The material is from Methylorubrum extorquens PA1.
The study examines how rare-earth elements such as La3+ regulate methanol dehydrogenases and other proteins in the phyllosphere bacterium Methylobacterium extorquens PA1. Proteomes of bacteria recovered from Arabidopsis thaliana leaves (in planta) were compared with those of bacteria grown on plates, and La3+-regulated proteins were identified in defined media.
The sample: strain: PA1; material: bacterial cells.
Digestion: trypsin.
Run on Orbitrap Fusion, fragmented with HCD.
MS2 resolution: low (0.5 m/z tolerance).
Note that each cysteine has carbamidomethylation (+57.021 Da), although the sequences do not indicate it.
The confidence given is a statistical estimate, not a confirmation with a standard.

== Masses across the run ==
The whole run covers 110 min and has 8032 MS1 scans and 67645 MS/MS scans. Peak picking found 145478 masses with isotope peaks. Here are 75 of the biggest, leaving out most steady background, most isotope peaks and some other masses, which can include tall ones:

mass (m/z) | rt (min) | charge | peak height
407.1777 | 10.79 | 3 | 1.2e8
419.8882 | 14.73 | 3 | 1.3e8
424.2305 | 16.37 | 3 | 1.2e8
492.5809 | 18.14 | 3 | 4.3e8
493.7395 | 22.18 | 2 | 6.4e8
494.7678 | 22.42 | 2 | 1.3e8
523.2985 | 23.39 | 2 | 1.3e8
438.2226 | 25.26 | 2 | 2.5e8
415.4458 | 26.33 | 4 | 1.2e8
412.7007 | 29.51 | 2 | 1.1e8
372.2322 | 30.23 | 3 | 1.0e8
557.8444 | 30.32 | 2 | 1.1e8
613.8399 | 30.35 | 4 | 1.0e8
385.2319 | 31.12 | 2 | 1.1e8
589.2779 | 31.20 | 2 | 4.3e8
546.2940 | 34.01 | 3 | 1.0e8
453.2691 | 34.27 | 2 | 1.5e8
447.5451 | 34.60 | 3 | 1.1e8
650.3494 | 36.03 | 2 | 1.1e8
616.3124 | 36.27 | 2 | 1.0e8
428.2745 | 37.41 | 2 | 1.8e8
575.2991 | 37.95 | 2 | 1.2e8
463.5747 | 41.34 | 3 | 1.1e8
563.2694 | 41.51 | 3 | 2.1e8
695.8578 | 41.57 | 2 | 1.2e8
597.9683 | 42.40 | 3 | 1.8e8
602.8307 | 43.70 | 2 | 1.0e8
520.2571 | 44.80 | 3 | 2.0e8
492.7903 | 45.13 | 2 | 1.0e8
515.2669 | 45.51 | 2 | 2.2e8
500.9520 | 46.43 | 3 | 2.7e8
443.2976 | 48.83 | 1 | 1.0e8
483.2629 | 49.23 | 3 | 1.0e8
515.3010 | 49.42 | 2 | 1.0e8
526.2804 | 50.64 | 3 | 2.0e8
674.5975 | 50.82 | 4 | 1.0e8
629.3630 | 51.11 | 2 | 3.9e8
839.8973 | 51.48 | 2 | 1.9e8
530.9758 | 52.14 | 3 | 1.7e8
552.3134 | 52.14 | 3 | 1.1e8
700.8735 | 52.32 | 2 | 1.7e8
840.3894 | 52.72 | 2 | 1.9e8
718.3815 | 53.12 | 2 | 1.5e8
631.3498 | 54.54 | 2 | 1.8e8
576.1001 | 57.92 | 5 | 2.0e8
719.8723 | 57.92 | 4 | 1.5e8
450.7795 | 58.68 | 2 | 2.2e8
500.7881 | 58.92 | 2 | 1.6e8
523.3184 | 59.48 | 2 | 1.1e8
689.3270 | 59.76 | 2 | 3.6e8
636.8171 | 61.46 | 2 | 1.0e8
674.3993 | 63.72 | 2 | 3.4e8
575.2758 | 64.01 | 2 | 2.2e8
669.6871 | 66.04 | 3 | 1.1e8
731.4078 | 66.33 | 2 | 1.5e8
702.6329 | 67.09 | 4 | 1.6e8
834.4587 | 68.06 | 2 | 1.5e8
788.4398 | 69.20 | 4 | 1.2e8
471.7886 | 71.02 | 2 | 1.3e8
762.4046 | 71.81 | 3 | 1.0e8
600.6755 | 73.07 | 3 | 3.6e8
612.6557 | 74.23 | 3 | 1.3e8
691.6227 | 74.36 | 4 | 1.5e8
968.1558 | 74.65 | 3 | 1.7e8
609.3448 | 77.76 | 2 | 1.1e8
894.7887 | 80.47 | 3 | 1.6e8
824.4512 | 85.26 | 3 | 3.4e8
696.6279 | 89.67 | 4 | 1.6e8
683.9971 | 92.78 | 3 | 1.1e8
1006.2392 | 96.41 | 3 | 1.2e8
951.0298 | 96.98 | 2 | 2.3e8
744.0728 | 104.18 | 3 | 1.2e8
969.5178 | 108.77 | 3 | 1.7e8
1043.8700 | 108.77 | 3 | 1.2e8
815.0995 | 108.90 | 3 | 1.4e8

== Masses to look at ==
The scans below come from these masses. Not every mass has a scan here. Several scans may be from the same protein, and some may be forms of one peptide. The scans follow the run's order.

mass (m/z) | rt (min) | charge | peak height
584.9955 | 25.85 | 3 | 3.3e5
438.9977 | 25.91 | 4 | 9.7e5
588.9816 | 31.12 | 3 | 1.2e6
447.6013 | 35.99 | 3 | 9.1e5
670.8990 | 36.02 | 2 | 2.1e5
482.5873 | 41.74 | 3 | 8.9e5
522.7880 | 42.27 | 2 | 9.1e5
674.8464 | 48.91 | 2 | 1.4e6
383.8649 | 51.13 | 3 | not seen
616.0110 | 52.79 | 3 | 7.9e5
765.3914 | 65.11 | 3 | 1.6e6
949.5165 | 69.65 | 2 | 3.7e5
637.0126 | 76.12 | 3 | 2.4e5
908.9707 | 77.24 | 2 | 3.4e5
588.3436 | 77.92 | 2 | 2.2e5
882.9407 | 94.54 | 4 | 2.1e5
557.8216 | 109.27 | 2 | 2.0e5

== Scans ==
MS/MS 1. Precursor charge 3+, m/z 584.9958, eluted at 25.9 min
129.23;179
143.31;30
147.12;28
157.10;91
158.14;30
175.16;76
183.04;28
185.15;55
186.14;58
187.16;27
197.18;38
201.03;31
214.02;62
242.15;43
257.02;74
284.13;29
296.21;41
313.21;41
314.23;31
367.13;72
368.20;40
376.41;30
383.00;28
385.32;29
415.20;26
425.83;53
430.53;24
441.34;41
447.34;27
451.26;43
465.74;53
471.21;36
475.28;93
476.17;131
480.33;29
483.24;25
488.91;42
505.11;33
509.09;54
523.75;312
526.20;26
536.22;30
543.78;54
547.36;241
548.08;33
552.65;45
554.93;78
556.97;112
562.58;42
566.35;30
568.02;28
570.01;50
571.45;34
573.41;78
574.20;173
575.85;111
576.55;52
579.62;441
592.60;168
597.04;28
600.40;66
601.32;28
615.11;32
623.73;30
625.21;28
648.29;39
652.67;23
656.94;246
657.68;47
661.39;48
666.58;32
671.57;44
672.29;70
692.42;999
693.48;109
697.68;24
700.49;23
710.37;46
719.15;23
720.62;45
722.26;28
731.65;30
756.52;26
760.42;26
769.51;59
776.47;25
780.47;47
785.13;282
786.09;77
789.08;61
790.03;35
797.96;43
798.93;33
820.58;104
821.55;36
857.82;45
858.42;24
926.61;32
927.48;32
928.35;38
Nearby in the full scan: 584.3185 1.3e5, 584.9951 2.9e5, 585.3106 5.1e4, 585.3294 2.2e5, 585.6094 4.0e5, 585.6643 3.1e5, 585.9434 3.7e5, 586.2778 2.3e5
Peptide candidates:
1) LAGKAEAALGERPSGAVR (confidence 99%)
Peak labels: y1 +R = 175.16 | y11^2 = 556.97 | y12^2 +A = 592.60 | y13^2 +E = 656.94 | y14^2 +A = 692.42 | y16^2 +GK = 785.13 | y16^3 = 523.75 | y17^2 +A = 820.58 | y17^3 = 547.36 | b2 +LA = 185.15 | b3 +G = 242.15 | b5 +KA = 441.34 | a2 or y1-H2O = 157.10

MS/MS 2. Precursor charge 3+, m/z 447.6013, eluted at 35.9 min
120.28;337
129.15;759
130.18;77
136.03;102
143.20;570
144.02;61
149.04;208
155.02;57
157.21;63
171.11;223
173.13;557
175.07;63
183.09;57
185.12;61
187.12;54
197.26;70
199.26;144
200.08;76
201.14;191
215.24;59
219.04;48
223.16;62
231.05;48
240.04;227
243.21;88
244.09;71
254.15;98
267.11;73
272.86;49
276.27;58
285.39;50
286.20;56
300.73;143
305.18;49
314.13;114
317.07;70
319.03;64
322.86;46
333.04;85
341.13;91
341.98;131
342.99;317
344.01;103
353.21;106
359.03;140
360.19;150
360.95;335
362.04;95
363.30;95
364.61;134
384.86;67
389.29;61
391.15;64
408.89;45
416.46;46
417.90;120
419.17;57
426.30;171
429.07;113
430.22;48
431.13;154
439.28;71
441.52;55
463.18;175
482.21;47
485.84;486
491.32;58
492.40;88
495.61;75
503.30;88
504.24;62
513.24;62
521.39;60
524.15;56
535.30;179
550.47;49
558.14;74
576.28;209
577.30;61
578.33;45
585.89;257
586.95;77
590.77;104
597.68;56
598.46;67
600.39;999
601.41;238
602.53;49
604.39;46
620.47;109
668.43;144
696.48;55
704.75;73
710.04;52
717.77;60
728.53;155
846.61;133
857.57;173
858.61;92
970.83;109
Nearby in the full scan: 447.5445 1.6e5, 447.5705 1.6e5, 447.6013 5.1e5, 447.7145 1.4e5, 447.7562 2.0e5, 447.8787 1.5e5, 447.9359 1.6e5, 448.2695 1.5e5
Peptide candidates:
1) AVTVLEKPGLASR (confidence 99%)
Peak labels: y1 +R = 175.07 | y3 +AS = 333.04 | y5 +GL = 503.30 | y6 +P = 600.39 | y6^2 = 300.73 | y7 +K = 728.53 | y8 +E = 857.57 | y9^2 +L = 485.84 | y10^2 +V = 535.30 | y11^2 +T = 585.89 | b2 +AV = 171.11 | b3-H2O = 254.15 | b4-H2O = 353.21 | a2 = 143.20 | y6 iso1 = 601.41 | y8 iso1 = 858.61

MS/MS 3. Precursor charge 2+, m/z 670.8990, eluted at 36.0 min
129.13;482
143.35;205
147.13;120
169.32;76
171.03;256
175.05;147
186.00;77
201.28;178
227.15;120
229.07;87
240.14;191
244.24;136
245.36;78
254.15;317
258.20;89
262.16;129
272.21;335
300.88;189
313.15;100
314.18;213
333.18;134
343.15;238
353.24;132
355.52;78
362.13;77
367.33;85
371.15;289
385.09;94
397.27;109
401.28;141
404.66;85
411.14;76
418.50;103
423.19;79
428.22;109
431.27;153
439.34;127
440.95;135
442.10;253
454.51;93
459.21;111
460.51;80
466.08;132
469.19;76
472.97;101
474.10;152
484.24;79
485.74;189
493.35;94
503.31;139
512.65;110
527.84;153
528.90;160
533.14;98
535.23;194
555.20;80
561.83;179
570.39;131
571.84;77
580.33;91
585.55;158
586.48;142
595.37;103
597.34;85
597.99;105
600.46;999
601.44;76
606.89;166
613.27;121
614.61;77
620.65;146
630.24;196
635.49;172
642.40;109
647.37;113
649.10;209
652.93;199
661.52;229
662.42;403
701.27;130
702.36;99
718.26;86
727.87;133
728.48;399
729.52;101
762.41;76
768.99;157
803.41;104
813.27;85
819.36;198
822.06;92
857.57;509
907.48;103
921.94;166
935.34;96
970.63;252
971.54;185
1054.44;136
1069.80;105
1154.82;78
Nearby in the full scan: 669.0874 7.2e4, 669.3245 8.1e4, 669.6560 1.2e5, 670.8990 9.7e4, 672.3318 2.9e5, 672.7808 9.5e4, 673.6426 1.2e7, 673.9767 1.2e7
The same neutral mass as scan 2, in a different charge state and at about the same time. Recurring here: scan 2's b2, y1, y3, y5, y6, y6^2, y7 and y8.
Peptide candidates:
1) AVTVLEKPGLASR (confidence 99%)
Peak labels: y1 +R = 175.05 | y2 +S = 262.16 | y3 +A = 333.18 | y5 +GL = 503.31 | y6 +P = 600.46 | y6^2 = 300.88 | y7 +K = 728.48 | y8 +E = 857.57 | y9 +L = 970.63 | y10 +V = 1069.80 | y12^2 +VT = 635.49 | b2 +AV = 171.03 | b3 +T = 272.21 | b5 +VL = 484.24 | b3-H2O = 254.15 | b4-H2O = 353.24 | b6-H2O = 595.37 | a3 = 244.24 | y6 iso1 = 601.44 | y7 iso1 = 729.52 | y9 iso1 = 971.54

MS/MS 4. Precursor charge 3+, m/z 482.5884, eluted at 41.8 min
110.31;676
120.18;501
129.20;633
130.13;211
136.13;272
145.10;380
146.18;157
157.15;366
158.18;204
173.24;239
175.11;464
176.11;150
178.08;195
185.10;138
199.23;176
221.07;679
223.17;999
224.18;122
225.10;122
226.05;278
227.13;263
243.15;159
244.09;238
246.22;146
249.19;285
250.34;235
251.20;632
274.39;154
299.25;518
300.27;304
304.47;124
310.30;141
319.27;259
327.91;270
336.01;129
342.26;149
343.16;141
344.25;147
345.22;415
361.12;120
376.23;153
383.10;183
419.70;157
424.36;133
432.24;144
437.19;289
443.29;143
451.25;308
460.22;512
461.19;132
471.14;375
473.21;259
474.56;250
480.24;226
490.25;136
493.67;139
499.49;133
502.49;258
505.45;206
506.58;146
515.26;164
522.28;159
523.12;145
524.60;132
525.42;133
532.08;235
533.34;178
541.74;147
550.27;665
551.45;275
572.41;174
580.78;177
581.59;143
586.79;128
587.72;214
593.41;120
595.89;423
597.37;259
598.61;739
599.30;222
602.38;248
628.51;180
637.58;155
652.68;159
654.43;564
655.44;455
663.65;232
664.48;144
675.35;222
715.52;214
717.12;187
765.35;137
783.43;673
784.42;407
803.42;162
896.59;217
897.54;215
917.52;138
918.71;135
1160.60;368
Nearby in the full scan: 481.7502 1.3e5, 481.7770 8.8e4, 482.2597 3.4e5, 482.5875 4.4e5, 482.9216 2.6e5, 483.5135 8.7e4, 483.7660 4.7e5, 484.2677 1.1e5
Peptide candidates:
1) HIADLLEGHDAVR (confidence 99%)
Peak labels: y1 +R = 175.11 | y3 +AV = 345.22 | y3^2 = 173.24 | y4 +D = 460.22 | y5 +H = 597.37 | y5^2 = 299.25 | y6 +G = 654.43 | y6^2 = 327.91 | y7 +E = 783.43 | y9^2 +LL = 505.45 | y11^2 +AD = 598.61 | b2 +HI = 251.20 | b4 +AD = 437.19 | b5 +L = 550.27 | b9^2 = 493.67 | b11^2 +DA = 586.79 | y1-H2O = 157.15 | a2 = 223.17 | a5 = 522.28 | y4 iso1 = 461.19 | y7 iso1 = 784.42

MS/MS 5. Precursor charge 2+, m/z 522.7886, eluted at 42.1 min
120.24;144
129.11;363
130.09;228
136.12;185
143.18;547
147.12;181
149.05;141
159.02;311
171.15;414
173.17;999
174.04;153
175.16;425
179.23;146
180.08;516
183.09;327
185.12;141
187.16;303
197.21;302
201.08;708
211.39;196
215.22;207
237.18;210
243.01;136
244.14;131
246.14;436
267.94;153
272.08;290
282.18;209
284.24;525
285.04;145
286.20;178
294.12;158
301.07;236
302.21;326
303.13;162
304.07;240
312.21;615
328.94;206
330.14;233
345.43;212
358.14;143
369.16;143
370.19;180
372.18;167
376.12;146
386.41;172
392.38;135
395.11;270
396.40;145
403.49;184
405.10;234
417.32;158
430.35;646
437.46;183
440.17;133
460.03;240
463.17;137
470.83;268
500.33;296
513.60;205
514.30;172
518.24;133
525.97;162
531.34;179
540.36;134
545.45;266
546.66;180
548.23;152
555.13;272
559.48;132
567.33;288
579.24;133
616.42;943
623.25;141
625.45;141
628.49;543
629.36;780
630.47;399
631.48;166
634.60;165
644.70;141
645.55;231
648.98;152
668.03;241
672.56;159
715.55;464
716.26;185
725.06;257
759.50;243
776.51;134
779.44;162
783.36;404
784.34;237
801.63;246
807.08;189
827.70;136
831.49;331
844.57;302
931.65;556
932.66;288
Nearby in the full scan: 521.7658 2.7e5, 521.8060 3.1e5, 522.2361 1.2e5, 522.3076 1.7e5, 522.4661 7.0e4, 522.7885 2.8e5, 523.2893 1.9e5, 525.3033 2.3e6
Peptide candidates:
1) ISEVADALAR (confidence 99%)
Peak labels: y1 +R = 175.16 | y2 +A = 246.14 | y4 +AL = 430.35 | y5 +D = 545.45 | y6 +A = 616.42 | y7 +V = 715.55 | y8 +E = 844.57 | y9 +S = 931.65 | b2 +IS = 201.08 | b3 +E = 330.14 | b5 +VA = 500.33 | b2-H2O = 183.09 | b3-H2O = 312.21 | a2 = 173.17 | a3 = 302.21 | y9 iso1 = 932.66

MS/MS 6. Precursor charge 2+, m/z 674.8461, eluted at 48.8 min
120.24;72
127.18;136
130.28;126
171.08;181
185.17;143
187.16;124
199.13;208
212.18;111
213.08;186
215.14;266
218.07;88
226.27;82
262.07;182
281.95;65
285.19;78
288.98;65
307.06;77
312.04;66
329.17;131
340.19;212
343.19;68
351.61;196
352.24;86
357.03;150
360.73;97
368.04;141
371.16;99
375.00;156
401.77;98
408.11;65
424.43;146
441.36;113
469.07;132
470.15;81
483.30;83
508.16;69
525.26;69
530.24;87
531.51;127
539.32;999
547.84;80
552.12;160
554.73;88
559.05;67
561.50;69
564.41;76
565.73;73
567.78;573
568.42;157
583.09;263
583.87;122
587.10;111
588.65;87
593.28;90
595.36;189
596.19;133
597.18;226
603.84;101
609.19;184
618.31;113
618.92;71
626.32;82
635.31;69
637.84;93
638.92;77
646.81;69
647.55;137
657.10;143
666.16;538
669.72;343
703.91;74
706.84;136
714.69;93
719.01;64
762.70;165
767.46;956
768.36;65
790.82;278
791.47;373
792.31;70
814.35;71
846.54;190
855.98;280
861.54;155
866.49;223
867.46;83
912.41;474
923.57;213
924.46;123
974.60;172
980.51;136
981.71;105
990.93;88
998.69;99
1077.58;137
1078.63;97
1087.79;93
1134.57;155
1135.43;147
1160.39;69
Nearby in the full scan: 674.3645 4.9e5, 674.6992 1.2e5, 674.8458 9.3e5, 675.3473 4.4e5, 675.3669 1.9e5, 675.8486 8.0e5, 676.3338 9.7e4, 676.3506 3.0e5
Peptide candidates:
1) ITGPGGVTASARFD (confidence 99%)
Peak labels: y4 = 508.16 | y5 +S = 595.36 | y7 +TA = 767.46 | y8 +V = 866.49 | y9 +G = 923.57 | y10 +G = 980.51 | y11 +P = 1077.58 | y11^2 = 539.32 | y12 +G = 1134.57 | y12^2 = 567.78 | y13^2 +T = 618.31 | b2 +IT = 215.14 | b6 = 483.30 | b11 = 912.41 | b5-H2O = 408.11 | b7-H2O = 564.41 | a2 = 187.16 | p-H2O^2 = 666.16 | imm(F) = 120.24 | y7 iso1 = 768.36 | y8 iso1 = 867.46 | y9 iso1 = 924.46 | y10 iso1 = 981.71 | y11 iso1 = 1078.63

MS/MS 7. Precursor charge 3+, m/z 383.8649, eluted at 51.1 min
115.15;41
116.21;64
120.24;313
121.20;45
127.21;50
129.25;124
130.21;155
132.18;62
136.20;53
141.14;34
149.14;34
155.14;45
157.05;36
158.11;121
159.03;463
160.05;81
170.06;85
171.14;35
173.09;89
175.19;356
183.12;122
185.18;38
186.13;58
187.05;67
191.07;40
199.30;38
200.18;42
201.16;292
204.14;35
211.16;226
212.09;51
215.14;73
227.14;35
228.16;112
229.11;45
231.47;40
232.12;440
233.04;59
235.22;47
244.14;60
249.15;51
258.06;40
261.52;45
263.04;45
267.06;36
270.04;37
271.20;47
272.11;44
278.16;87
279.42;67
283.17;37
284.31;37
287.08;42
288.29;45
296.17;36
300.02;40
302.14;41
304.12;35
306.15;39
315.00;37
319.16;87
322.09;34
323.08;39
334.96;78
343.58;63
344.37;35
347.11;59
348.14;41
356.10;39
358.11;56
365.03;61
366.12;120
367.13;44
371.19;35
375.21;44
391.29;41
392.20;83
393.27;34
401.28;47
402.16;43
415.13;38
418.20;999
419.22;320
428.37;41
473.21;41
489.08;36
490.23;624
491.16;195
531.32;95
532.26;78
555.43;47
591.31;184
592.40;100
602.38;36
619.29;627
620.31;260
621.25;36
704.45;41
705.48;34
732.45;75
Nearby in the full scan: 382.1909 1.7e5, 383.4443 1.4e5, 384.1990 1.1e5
Peptide candidates:
1) ARFDELWGR (confidence 95%)
Peak labels: y1 +R = 175.19 | y2 +G = 232.12 | y3 +W = 418.20 | y4 +L = 531.32 | b2 +AR = 228.16 | b3 +F = 375.21 | b4 +D = 490.23 | b5 +E = 619.29 | b6 +L = 732.45 | y1-NH3 = 158.11 | b2-NH3 = 211.16 | a2 = 200.18 | imm(F) = 120.24 | imm(W) = 159.03 | y3 iso1 = 419.22 | b4 iso1 = 491.16 | b5 iso1 = 620.31

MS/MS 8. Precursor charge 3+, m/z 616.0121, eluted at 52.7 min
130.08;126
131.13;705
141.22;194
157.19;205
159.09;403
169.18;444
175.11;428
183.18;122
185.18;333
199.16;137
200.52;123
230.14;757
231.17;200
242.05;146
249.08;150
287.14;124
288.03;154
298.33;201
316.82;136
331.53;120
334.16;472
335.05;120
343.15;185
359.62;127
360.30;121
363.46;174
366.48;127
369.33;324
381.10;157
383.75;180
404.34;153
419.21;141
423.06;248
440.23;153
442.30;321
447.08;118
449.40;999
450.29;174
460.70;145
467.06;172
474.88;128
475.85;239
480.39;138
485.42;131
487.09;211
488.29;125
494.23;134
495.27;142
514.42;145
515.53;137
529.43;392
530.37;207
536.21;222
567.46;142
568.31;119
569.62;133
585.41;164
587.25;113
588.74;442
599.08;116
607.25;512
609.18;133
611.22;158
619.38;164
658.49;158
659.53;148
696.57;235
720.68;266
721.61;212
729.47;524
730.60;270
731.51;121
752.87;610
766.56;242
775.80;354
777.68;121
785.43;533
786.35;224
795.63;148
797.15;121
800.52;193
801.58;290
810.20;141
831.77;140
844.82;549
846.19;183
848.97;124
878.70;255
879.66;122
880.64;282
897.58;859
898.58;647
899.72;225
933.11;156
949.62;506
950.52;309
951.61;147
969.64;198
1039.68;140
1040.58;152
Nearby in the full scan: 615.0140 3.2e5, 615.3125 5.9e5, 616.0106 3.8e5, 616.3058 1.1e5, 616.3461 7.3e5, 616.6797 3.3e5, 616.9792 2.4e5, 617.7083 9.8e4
Peptide candidates:
1) SAALLLTHAAPAAESGPIR (confidence 99%)
Peak labels: y1 +R = 175.11 | y4 +GPI = 442.30 | y5 +S = 529.43 | y6 +E = 658.49 | y7 +A = 729.47 | y8 +A = 800.52 | y9 +P = 897.58 | y9^2 = 449.40 | y11 +AA = 1039.68 | y12^2 +H = 588.74 | y15^2 +LLT = 752.87 | y17^2 +AL = 844.82 | b2 +SA = 159.09 | b3 +A = 230.14 | b4 +L = 343.15 | b8^2 = 404.34 | b10 +AA = 949.62 | y1-H2O = 157.19 | a2 = 131.13 | y7 iso1 = 730.60 | b10 iso1 = 950.52

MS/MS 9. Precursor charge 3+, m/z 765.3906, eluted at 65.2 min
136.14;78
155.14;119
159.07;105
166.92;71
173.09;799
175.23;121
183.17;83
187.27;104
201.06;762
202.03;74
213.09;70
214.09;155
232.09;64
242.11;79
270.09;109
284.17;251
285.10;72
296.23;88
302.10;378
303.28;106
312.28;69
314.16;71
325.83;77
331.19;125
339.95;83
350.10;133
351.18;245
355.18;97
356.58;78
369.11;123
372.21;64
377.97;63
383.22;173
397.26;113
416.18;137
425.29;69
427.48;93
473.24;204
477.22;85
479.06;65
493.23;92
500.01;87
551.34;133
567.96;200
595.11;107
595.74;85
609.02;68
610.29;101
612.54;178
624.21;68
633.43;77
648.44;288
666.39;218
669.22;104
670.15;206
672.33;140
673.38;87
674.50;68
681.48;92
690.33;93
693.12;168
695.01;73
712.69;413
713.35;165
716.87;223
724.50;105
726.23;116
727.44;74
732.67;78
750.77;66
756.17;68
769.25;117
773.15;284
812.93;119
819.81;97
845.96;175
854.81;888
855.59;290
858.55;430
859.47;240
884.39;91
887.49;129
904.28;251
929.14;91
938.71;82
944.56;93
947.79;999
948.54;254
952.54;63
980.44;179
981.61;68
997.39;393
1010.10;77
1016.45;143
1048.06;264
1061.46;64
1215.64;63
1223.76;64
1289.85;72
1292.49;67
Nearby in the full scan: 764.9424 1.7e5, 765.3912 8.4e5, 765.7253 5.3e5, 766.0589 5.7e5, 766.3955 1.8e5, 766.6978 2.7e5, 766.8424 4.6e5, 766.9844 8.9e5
Peptide candidates:
1) AETVSVYLTDGDGKPLPAEGFK (confidence 99%)
Peak labels: y3 +GFK = 351.18 | y5 +AE = 551.34 | y6 +P = 648.44 | y8 +PL = 858.55 | y12 = 1215.64 | y15^2 +LTD = 773.15 | y16^2 +Y = 854.81 | y17^2 +V = 904.28 | y18^2 +S = 947.79 | y19^2 +V = 997.39 | b2 +AE = 201.06 | b3 +T = 302.10 | b3-H2O = 284.17 | b4-H2O = 383.22 | b10-H2O = 1061.46 | a2 = 173.09 | imm(Y) = 136.14 | y8 iso1 = 859.47

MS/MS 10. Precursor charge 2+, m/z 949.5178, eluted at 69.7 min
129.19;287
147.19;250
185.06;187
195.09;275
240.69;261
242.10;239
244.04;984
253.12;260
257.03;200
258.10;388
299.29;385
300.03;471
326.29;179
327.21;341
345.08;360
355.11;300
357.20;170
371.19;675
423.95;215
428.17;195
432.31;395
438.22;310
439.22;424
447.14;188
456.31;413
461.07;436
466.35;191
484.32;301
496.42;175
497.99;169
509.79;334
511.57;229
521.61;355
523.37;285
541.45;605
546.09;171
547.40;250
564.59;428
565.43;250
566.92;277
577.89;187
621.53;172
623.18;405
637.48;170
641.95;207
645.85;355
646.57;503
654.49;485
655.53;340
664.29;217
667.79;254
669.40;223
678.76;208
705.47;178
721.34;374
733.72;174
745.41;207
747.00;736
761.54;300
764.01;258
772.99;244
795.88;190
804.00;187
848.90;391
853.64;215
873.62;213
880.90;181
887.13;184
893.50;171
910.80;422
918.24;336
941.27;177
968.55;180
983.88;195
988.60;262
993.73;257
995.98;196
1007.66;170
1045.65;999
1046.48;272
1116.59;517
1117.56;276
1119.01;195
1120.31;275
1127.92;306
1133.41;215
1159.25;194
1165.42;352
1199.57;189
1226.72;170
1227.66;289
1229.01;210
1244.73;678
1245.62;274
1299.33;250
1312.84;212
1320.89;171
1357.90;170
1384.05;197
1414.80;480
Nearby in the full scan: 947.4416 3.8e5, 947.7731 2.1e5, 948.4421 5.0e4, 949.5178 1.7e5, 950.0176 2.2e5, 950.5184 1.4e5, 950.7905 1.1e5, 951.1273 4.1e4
Peptide candidates:
1) LADALGLQAGDQVTLSTPK (confidence 99%)
Peak labels: y1 +K = 147.19 | y2 +P = 244.04 | y3 +T = 345.08 | y4 +S = 432.31 | y6 +TL = 646.57 | y7 +V = 745.41 | y8 +Q = 873.62 | y9 +D = 988.60 | y10 +G = 1045.65 | y11 +A = 1116.59 | y12 +Q = 1244.73 | y12^2 = 623.18 | y13 +L = 1357.90 | y14 +G = 1414.80 | b2 +LA = 185.06 | b3 +D = 300.03 | b4 +A = 371.19 | b5 +L = 484.32 | b6 +G = 541.45 | b7 +L = 654.49 | b9 +QA = 853.64 | y1-H2O = 129.19 | y12-H2O = 1226.72 | y12-NH3 = 1227.66 | b5-H2O = 466.35 | b11-H2O = 1007.66 | b6-H2O or y10^2 = 523.37 | y10 iso1 = 1046.48 | y11 iso1 = 1117.56 | y12 iso1 = 1245.62

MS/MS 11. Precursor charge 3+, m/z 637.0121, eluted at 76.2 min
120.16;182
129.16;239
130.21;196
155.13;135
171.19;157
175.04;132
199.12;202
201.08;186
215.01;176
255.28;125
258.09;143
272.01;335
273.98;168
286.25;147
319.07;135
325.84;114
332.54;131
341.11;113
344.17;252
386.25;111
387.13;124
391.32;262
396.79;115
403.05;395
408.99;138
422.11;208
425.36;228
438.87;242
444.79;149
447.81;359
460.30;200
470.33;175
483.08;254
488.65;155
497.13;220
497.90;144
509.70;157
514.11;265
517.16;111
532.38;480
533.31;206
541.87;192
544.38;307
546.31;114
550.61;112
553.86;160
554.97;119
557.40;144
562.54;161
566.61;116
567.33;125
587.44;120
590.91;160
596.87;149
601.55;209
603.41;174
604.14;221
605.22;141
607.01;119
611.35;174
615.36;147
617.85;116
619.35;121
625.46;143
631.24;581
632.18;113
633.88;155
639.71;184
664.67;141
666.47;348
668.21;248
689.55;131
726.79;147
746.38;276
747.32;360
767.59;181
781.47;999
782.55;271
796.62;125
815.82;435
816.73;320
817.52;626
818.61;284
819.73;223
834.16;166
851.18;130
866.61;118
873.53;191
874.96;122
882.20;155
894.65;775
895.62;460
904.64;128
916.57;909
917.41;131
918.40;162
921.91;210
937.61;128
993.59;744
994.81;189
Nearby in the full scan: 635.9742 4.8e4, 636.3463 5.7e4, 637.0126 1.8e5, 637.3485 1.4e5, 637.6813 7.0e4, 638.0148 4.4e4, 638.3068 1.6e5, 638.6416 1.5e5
Peptide candidates:
1) ARIEPVDLVVADVEMPR (confidence 99%)
Peak labels: y1 +R = 175.04 | y2 +P = 272.01 | y3 +M = 403.05 | y4 +E = 532.38 | y6 +DV = 746.38 | y7 +A = 817.52 | y8 +V = 916.57 | b4 = 470.33 | b5 +P = 567.33 | b6 +V = 666.47 | b7 +D = 781.47 | b8 +L = 894.65 | b8^2 = 447.81 | b9 +V = 993.59 | b13^2 = 689.55 | y4 iso1 = 533.31 | b7 iso1 = 782.55 | y7 iso1 = 818.61 | b8 iso1 = 895.62 | y8 iso1 = 917.41

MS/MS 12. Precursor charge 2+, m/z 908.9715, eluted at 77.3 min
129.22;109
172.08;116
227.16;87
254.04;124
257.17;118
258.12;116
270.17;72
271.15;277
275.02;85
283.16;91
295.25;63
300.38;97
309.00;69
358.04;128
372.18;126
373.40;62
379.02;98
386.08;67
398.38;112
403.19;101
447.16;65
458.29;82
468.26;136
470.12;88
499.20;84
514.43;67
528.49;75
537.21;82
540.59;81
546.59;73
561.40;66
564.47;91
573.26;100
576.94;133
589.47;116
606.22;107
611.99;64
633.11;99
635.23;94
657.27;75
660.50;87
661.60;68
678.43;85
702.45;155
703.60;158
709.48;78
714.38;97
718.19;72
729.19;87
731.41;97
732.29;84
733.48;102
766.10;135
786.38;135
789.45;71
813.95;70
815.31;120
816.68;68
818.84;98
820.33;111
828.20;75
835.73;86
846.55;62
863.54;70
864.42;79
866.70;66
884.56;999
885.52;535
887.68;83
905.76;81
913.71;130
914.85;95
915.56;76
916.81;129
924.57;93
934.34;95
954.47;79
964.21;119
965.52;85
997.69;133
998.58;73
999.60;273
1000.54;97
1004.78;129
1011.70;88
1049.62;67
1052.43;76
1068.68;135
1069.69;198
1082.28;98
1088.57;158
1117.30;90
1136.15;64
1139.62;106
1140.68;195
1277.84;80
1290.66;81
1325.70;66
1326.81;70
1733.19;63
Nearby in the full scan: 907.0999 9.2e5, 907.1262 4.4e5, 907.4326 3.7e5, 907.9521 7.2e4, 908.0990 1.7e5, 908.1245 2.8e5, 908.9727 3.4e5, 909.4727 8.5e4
Peptide candidates:
1) ASYGLWAALPGQGAVAER (confidence 90%)
Peak labels: y9 = 884.56 | y10 +L = 997.69 | y11 +A = 1068.68 | y12 +A = 1139.62 | b4 = 379.02 | b6 +LW = 678.43 | b8 +AA = 820.33 | y5-NH3 = 528.49 | y9-H2O = 866.70 | y12-H2O^2 = 561.40 | b6-H2O = 660.50 | b7-H2O = 731.41 | b9-H2O = 915.56 | b11-H2O = 1069.69 | b14-NH3 = 1326.81 | y9 iso1 = 885.52 | y10 iso1 = 998.58

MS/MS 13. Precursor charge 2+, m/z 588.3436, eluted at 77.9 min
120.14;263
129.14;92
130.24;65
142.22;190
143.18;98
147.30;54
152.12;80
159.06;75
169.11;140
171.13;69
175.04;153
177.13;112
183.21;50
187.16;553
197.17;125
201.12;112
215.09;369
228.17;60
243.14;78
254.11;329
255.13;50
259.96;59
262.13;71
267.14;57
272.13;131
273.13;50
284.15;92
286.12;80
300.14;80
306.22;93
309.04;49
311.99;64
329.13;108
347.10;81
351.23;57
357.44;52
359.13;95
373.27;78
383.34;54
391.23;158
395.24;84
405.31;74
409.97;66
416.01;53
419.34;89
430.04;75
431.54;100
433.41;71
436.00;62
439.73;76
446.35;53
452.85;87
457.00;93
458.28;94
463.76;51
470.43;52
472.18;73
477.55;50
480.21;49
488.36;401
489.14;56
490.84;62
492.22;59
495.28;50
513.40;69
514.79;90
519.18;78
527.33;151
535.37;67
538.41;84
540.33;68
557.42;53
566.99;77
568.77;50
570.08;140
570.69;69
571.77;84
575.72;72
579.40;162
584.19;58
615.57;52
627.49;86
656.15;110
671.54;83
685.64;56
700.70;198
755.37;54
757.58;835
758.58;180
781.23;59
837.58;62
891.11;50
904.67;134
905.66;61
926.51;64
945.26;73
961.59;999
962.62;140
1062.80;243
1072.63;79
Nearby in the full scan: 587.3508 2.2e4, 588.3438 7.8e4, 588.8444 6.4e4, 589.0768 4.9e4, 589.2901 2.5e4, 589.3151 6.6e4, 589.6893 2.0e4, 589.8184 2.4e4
Peptide candidates:
1) LTGFGLVEALR (confidence 99%)
Peak labels: y1 +R = 175.04 | y3 +AL = 359.13 | y4 +E = 488.36 | y6 +LV = 700.70 | y7 +G = 757.58 | y8 +F = 904.67 | y8^2 = 452.85 | y9 +G = 961.59 | y10 +T = 1062.80 | b2 +LT = 215.09 | b3 +G = 272.13 | b4 +F = 419.34 | y4-H2O = 470.43 | b2-H2O = 197.17 | b3-H2O = 254.11 | b5-H2O = 458.28 | a2 = 187.16 | a4 = 391.23 | p-H2O^2 = 579.40 | imm(F) = 120.14 | y7 iso1 = 758.58 | y8 iso1 = 905.66 | y9 iso1 = 962.62

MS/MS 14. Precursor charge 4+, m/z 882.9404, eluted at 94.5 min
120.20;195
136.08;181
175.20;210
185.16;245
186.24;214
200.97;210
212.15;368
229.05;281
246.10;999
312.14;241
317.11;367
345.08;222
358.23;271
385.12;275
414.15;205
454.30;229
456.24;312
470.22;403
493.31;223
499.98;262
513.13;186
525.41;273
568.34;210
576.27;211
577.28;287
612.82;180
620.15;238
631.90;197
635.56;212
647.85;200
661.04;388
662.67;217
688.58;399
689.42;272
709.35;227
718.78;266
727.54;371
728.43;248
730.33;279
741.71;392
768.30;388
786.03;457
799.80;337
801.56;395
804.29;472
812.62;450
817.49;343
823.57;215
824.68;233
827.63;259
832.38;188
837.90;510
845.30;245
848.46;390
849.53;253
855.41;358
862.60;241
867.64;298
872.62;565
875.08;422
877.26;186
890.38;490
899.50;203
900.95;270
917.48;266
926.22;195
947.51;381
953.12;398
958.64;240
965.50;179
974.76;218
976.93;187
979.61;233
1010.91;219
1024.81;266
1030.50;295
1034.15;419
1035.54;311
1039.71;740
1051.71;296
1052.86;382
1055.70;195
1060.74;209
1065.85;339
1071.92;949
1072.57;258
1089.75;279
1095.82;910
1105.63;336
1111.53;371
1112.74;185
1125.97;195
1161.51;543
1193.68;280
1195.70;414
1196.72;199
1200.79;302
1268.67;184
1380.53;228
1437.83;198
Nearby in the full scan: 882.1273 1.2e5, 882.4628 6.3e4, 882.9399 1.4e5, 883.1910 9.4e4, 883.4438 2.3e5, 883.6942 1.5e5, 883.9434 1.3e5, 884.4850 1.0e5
Peptide candidates:
1) MNAPNESAEVLRDPLLLDNQLCYALYAAAHR (confidence 99%)
Peak labels: y1 +R = 175.20 | y2 +H = 312.14 | y4 +AA = 454.30 | y5 +A = 525.41 | y6 +Y = 688.58 | y7 +L = 801.56 | y8 +A = 872.62 | y9 +Y = 1035.54 | y10 +C = 1195.70 | y15^2 = 890.38 | y18^2 +PLL = 1051.71 | y28^3 = 1071.92 | b2 +MN = 246.10 | b3 +A = 317.11 | b4 +P = 414.15 | b20^2 = 1111.53 | imm(Y) = 136.08 | y10 iso1 = 1196.72

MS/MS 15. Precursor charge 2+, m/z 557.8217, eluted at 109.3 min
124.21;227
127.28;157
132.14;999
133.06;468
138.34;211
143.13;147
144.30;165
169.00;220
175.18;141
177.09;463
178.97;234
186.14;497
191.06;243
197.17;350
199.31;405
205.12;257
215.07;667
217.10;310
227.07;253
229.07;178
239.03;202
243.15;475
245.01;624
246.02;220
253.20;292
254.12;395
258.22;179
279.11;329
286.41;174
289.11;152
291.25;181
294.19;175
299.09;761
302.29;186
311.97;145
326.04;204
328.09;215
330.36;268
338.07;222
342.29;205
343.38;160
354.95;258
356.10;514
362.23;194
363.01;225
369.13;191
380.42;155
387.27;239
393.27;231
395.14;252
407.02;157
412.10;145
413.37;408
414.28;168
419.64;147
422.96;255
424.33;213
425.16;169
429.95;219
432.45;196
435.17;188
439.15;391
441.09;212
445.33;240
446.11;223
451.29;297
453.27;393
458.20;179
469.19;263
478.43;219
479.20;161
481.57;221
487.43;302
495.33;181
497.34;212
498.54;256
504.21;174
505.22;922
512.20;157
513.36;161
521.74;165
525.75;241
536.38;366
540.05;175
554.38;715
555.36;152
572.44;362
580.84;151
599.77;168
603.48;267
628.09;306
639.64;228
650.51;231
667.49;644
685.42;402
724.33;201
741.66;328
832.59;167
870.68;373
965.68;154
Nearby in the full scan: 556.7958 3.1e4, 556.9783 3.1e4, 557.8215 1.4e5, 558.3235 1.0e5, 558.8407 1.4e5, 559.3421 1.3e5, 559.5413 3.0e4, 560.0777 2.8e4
Peptide candidates:
1) ELLDTIGQLL (confidence 99%)
Peak labels: y1 +L = 132.14 | y2 +L = 245.01 | b2 +EL = 243.15 | b3 +L = 356.10 | b5 +DT = 572.44 | b6 +I = 685.42 | b8 +GQ = 870.68 | b4-H2O = 453.27 | b7-H2O = 724.33 | a2 = 215.07

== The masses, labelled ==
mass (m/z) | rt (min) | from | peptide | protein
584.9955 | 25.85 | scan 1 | LAGKAEAALGERPSGAVR | Uncharacterized protein (A0A2N9AQB6)
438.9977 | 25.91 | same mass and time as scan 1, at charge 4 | LAGKAEAALGERPSGAVR | Uncharacterized protein (A0A2N9AQB6)
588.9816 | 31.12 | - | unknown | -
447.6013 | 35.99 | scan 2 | AVTVLEKPGLASR | Uncharacterized protein (A0A2N9AL79)
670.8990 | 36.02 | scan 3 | AVTVLEKPGLASR | Uncharacterized protein (A0A2N9AL79)
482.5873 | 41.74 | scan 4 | HIADLLEGHDAVR | N-methyl-D-aspartate receptor NMDAR2C subunit (A0A1S1NX85)
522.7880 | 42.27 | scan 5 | ISEVADALAR | Chromosome segregation ATPase (A0A2N9ATW5)
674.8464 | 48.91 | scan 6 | ITGPGGVTASARFD | Uncharacterized protein (A0A2N9AQB6)
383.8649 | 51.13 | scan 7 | ARFDELWGR | N-methyl-D-aspartate receptor NMDAR2C subunit (A0A1S1NX85)
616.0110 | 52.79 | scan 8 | SAALLLTHAAPAAESGPIR | N-methyl-D-aspartate receptor NMDAR2C subunit (A0A1S1NX85)
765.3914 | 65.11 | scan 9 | AETVSVYLTDGDGKPLPAEGFK | Uncharacterized protein (A0A2N9AQB6)
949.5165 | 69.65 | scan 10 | LADALGLQAGDQVTLSTPK | Lipoprotein-releasing ABC transporter permease subunit (A0AAX3WIG4)
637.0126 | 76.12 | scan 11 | ARIEPVDLVVADVEMPR | Chemotaxis protein CheA (A0A2N9AQA3)
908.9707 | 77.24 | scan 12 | ASYGLWAALPGQGAVAER | Chemotaxis protein CheA (A0A2N9AQA3)
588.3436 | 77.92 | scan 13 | LTGFGLVEALR | Chemotaxis protein CheA (A0A2N9AQA3)
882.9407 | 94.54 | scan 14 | MNAPNESAEVLRDPLLLDNQLCYALYAAAHR | MarR family transcriptional regulator (A0A1S1PA27)
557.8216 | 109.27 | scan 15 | ELLDTIGQLL | Chemotaxis protein CheA (A0A2N9AQA3)

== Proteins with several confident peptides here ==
- Scans 1, 6 and 9: 3 peptides of Uncharacterized protein (TK0001_2953, A0A2N9AQB6, Methylorubrum extorquens). These scans cover residues 50-71 and 94-125 of its 125 residues.
- Scans 4, 7 and 8: 3 peptides of N-methyl-D-aspartate receptor NMDAR2C subunit (BK022_20010, A0A1S1NX85, Methylorubrum extorquens). These scans cover residues 7-15, 45-57 and 92-110 of its 218 residues.
- Scans 11, 12, 13 and 15: 4 peptides of Chemotaxis protein CheA (TK0001_2943, A0A2N9AQA3, Methylorubrum extorquens). These scans cover residues 175-192, 669-696 and 739-748 of its 748 residues.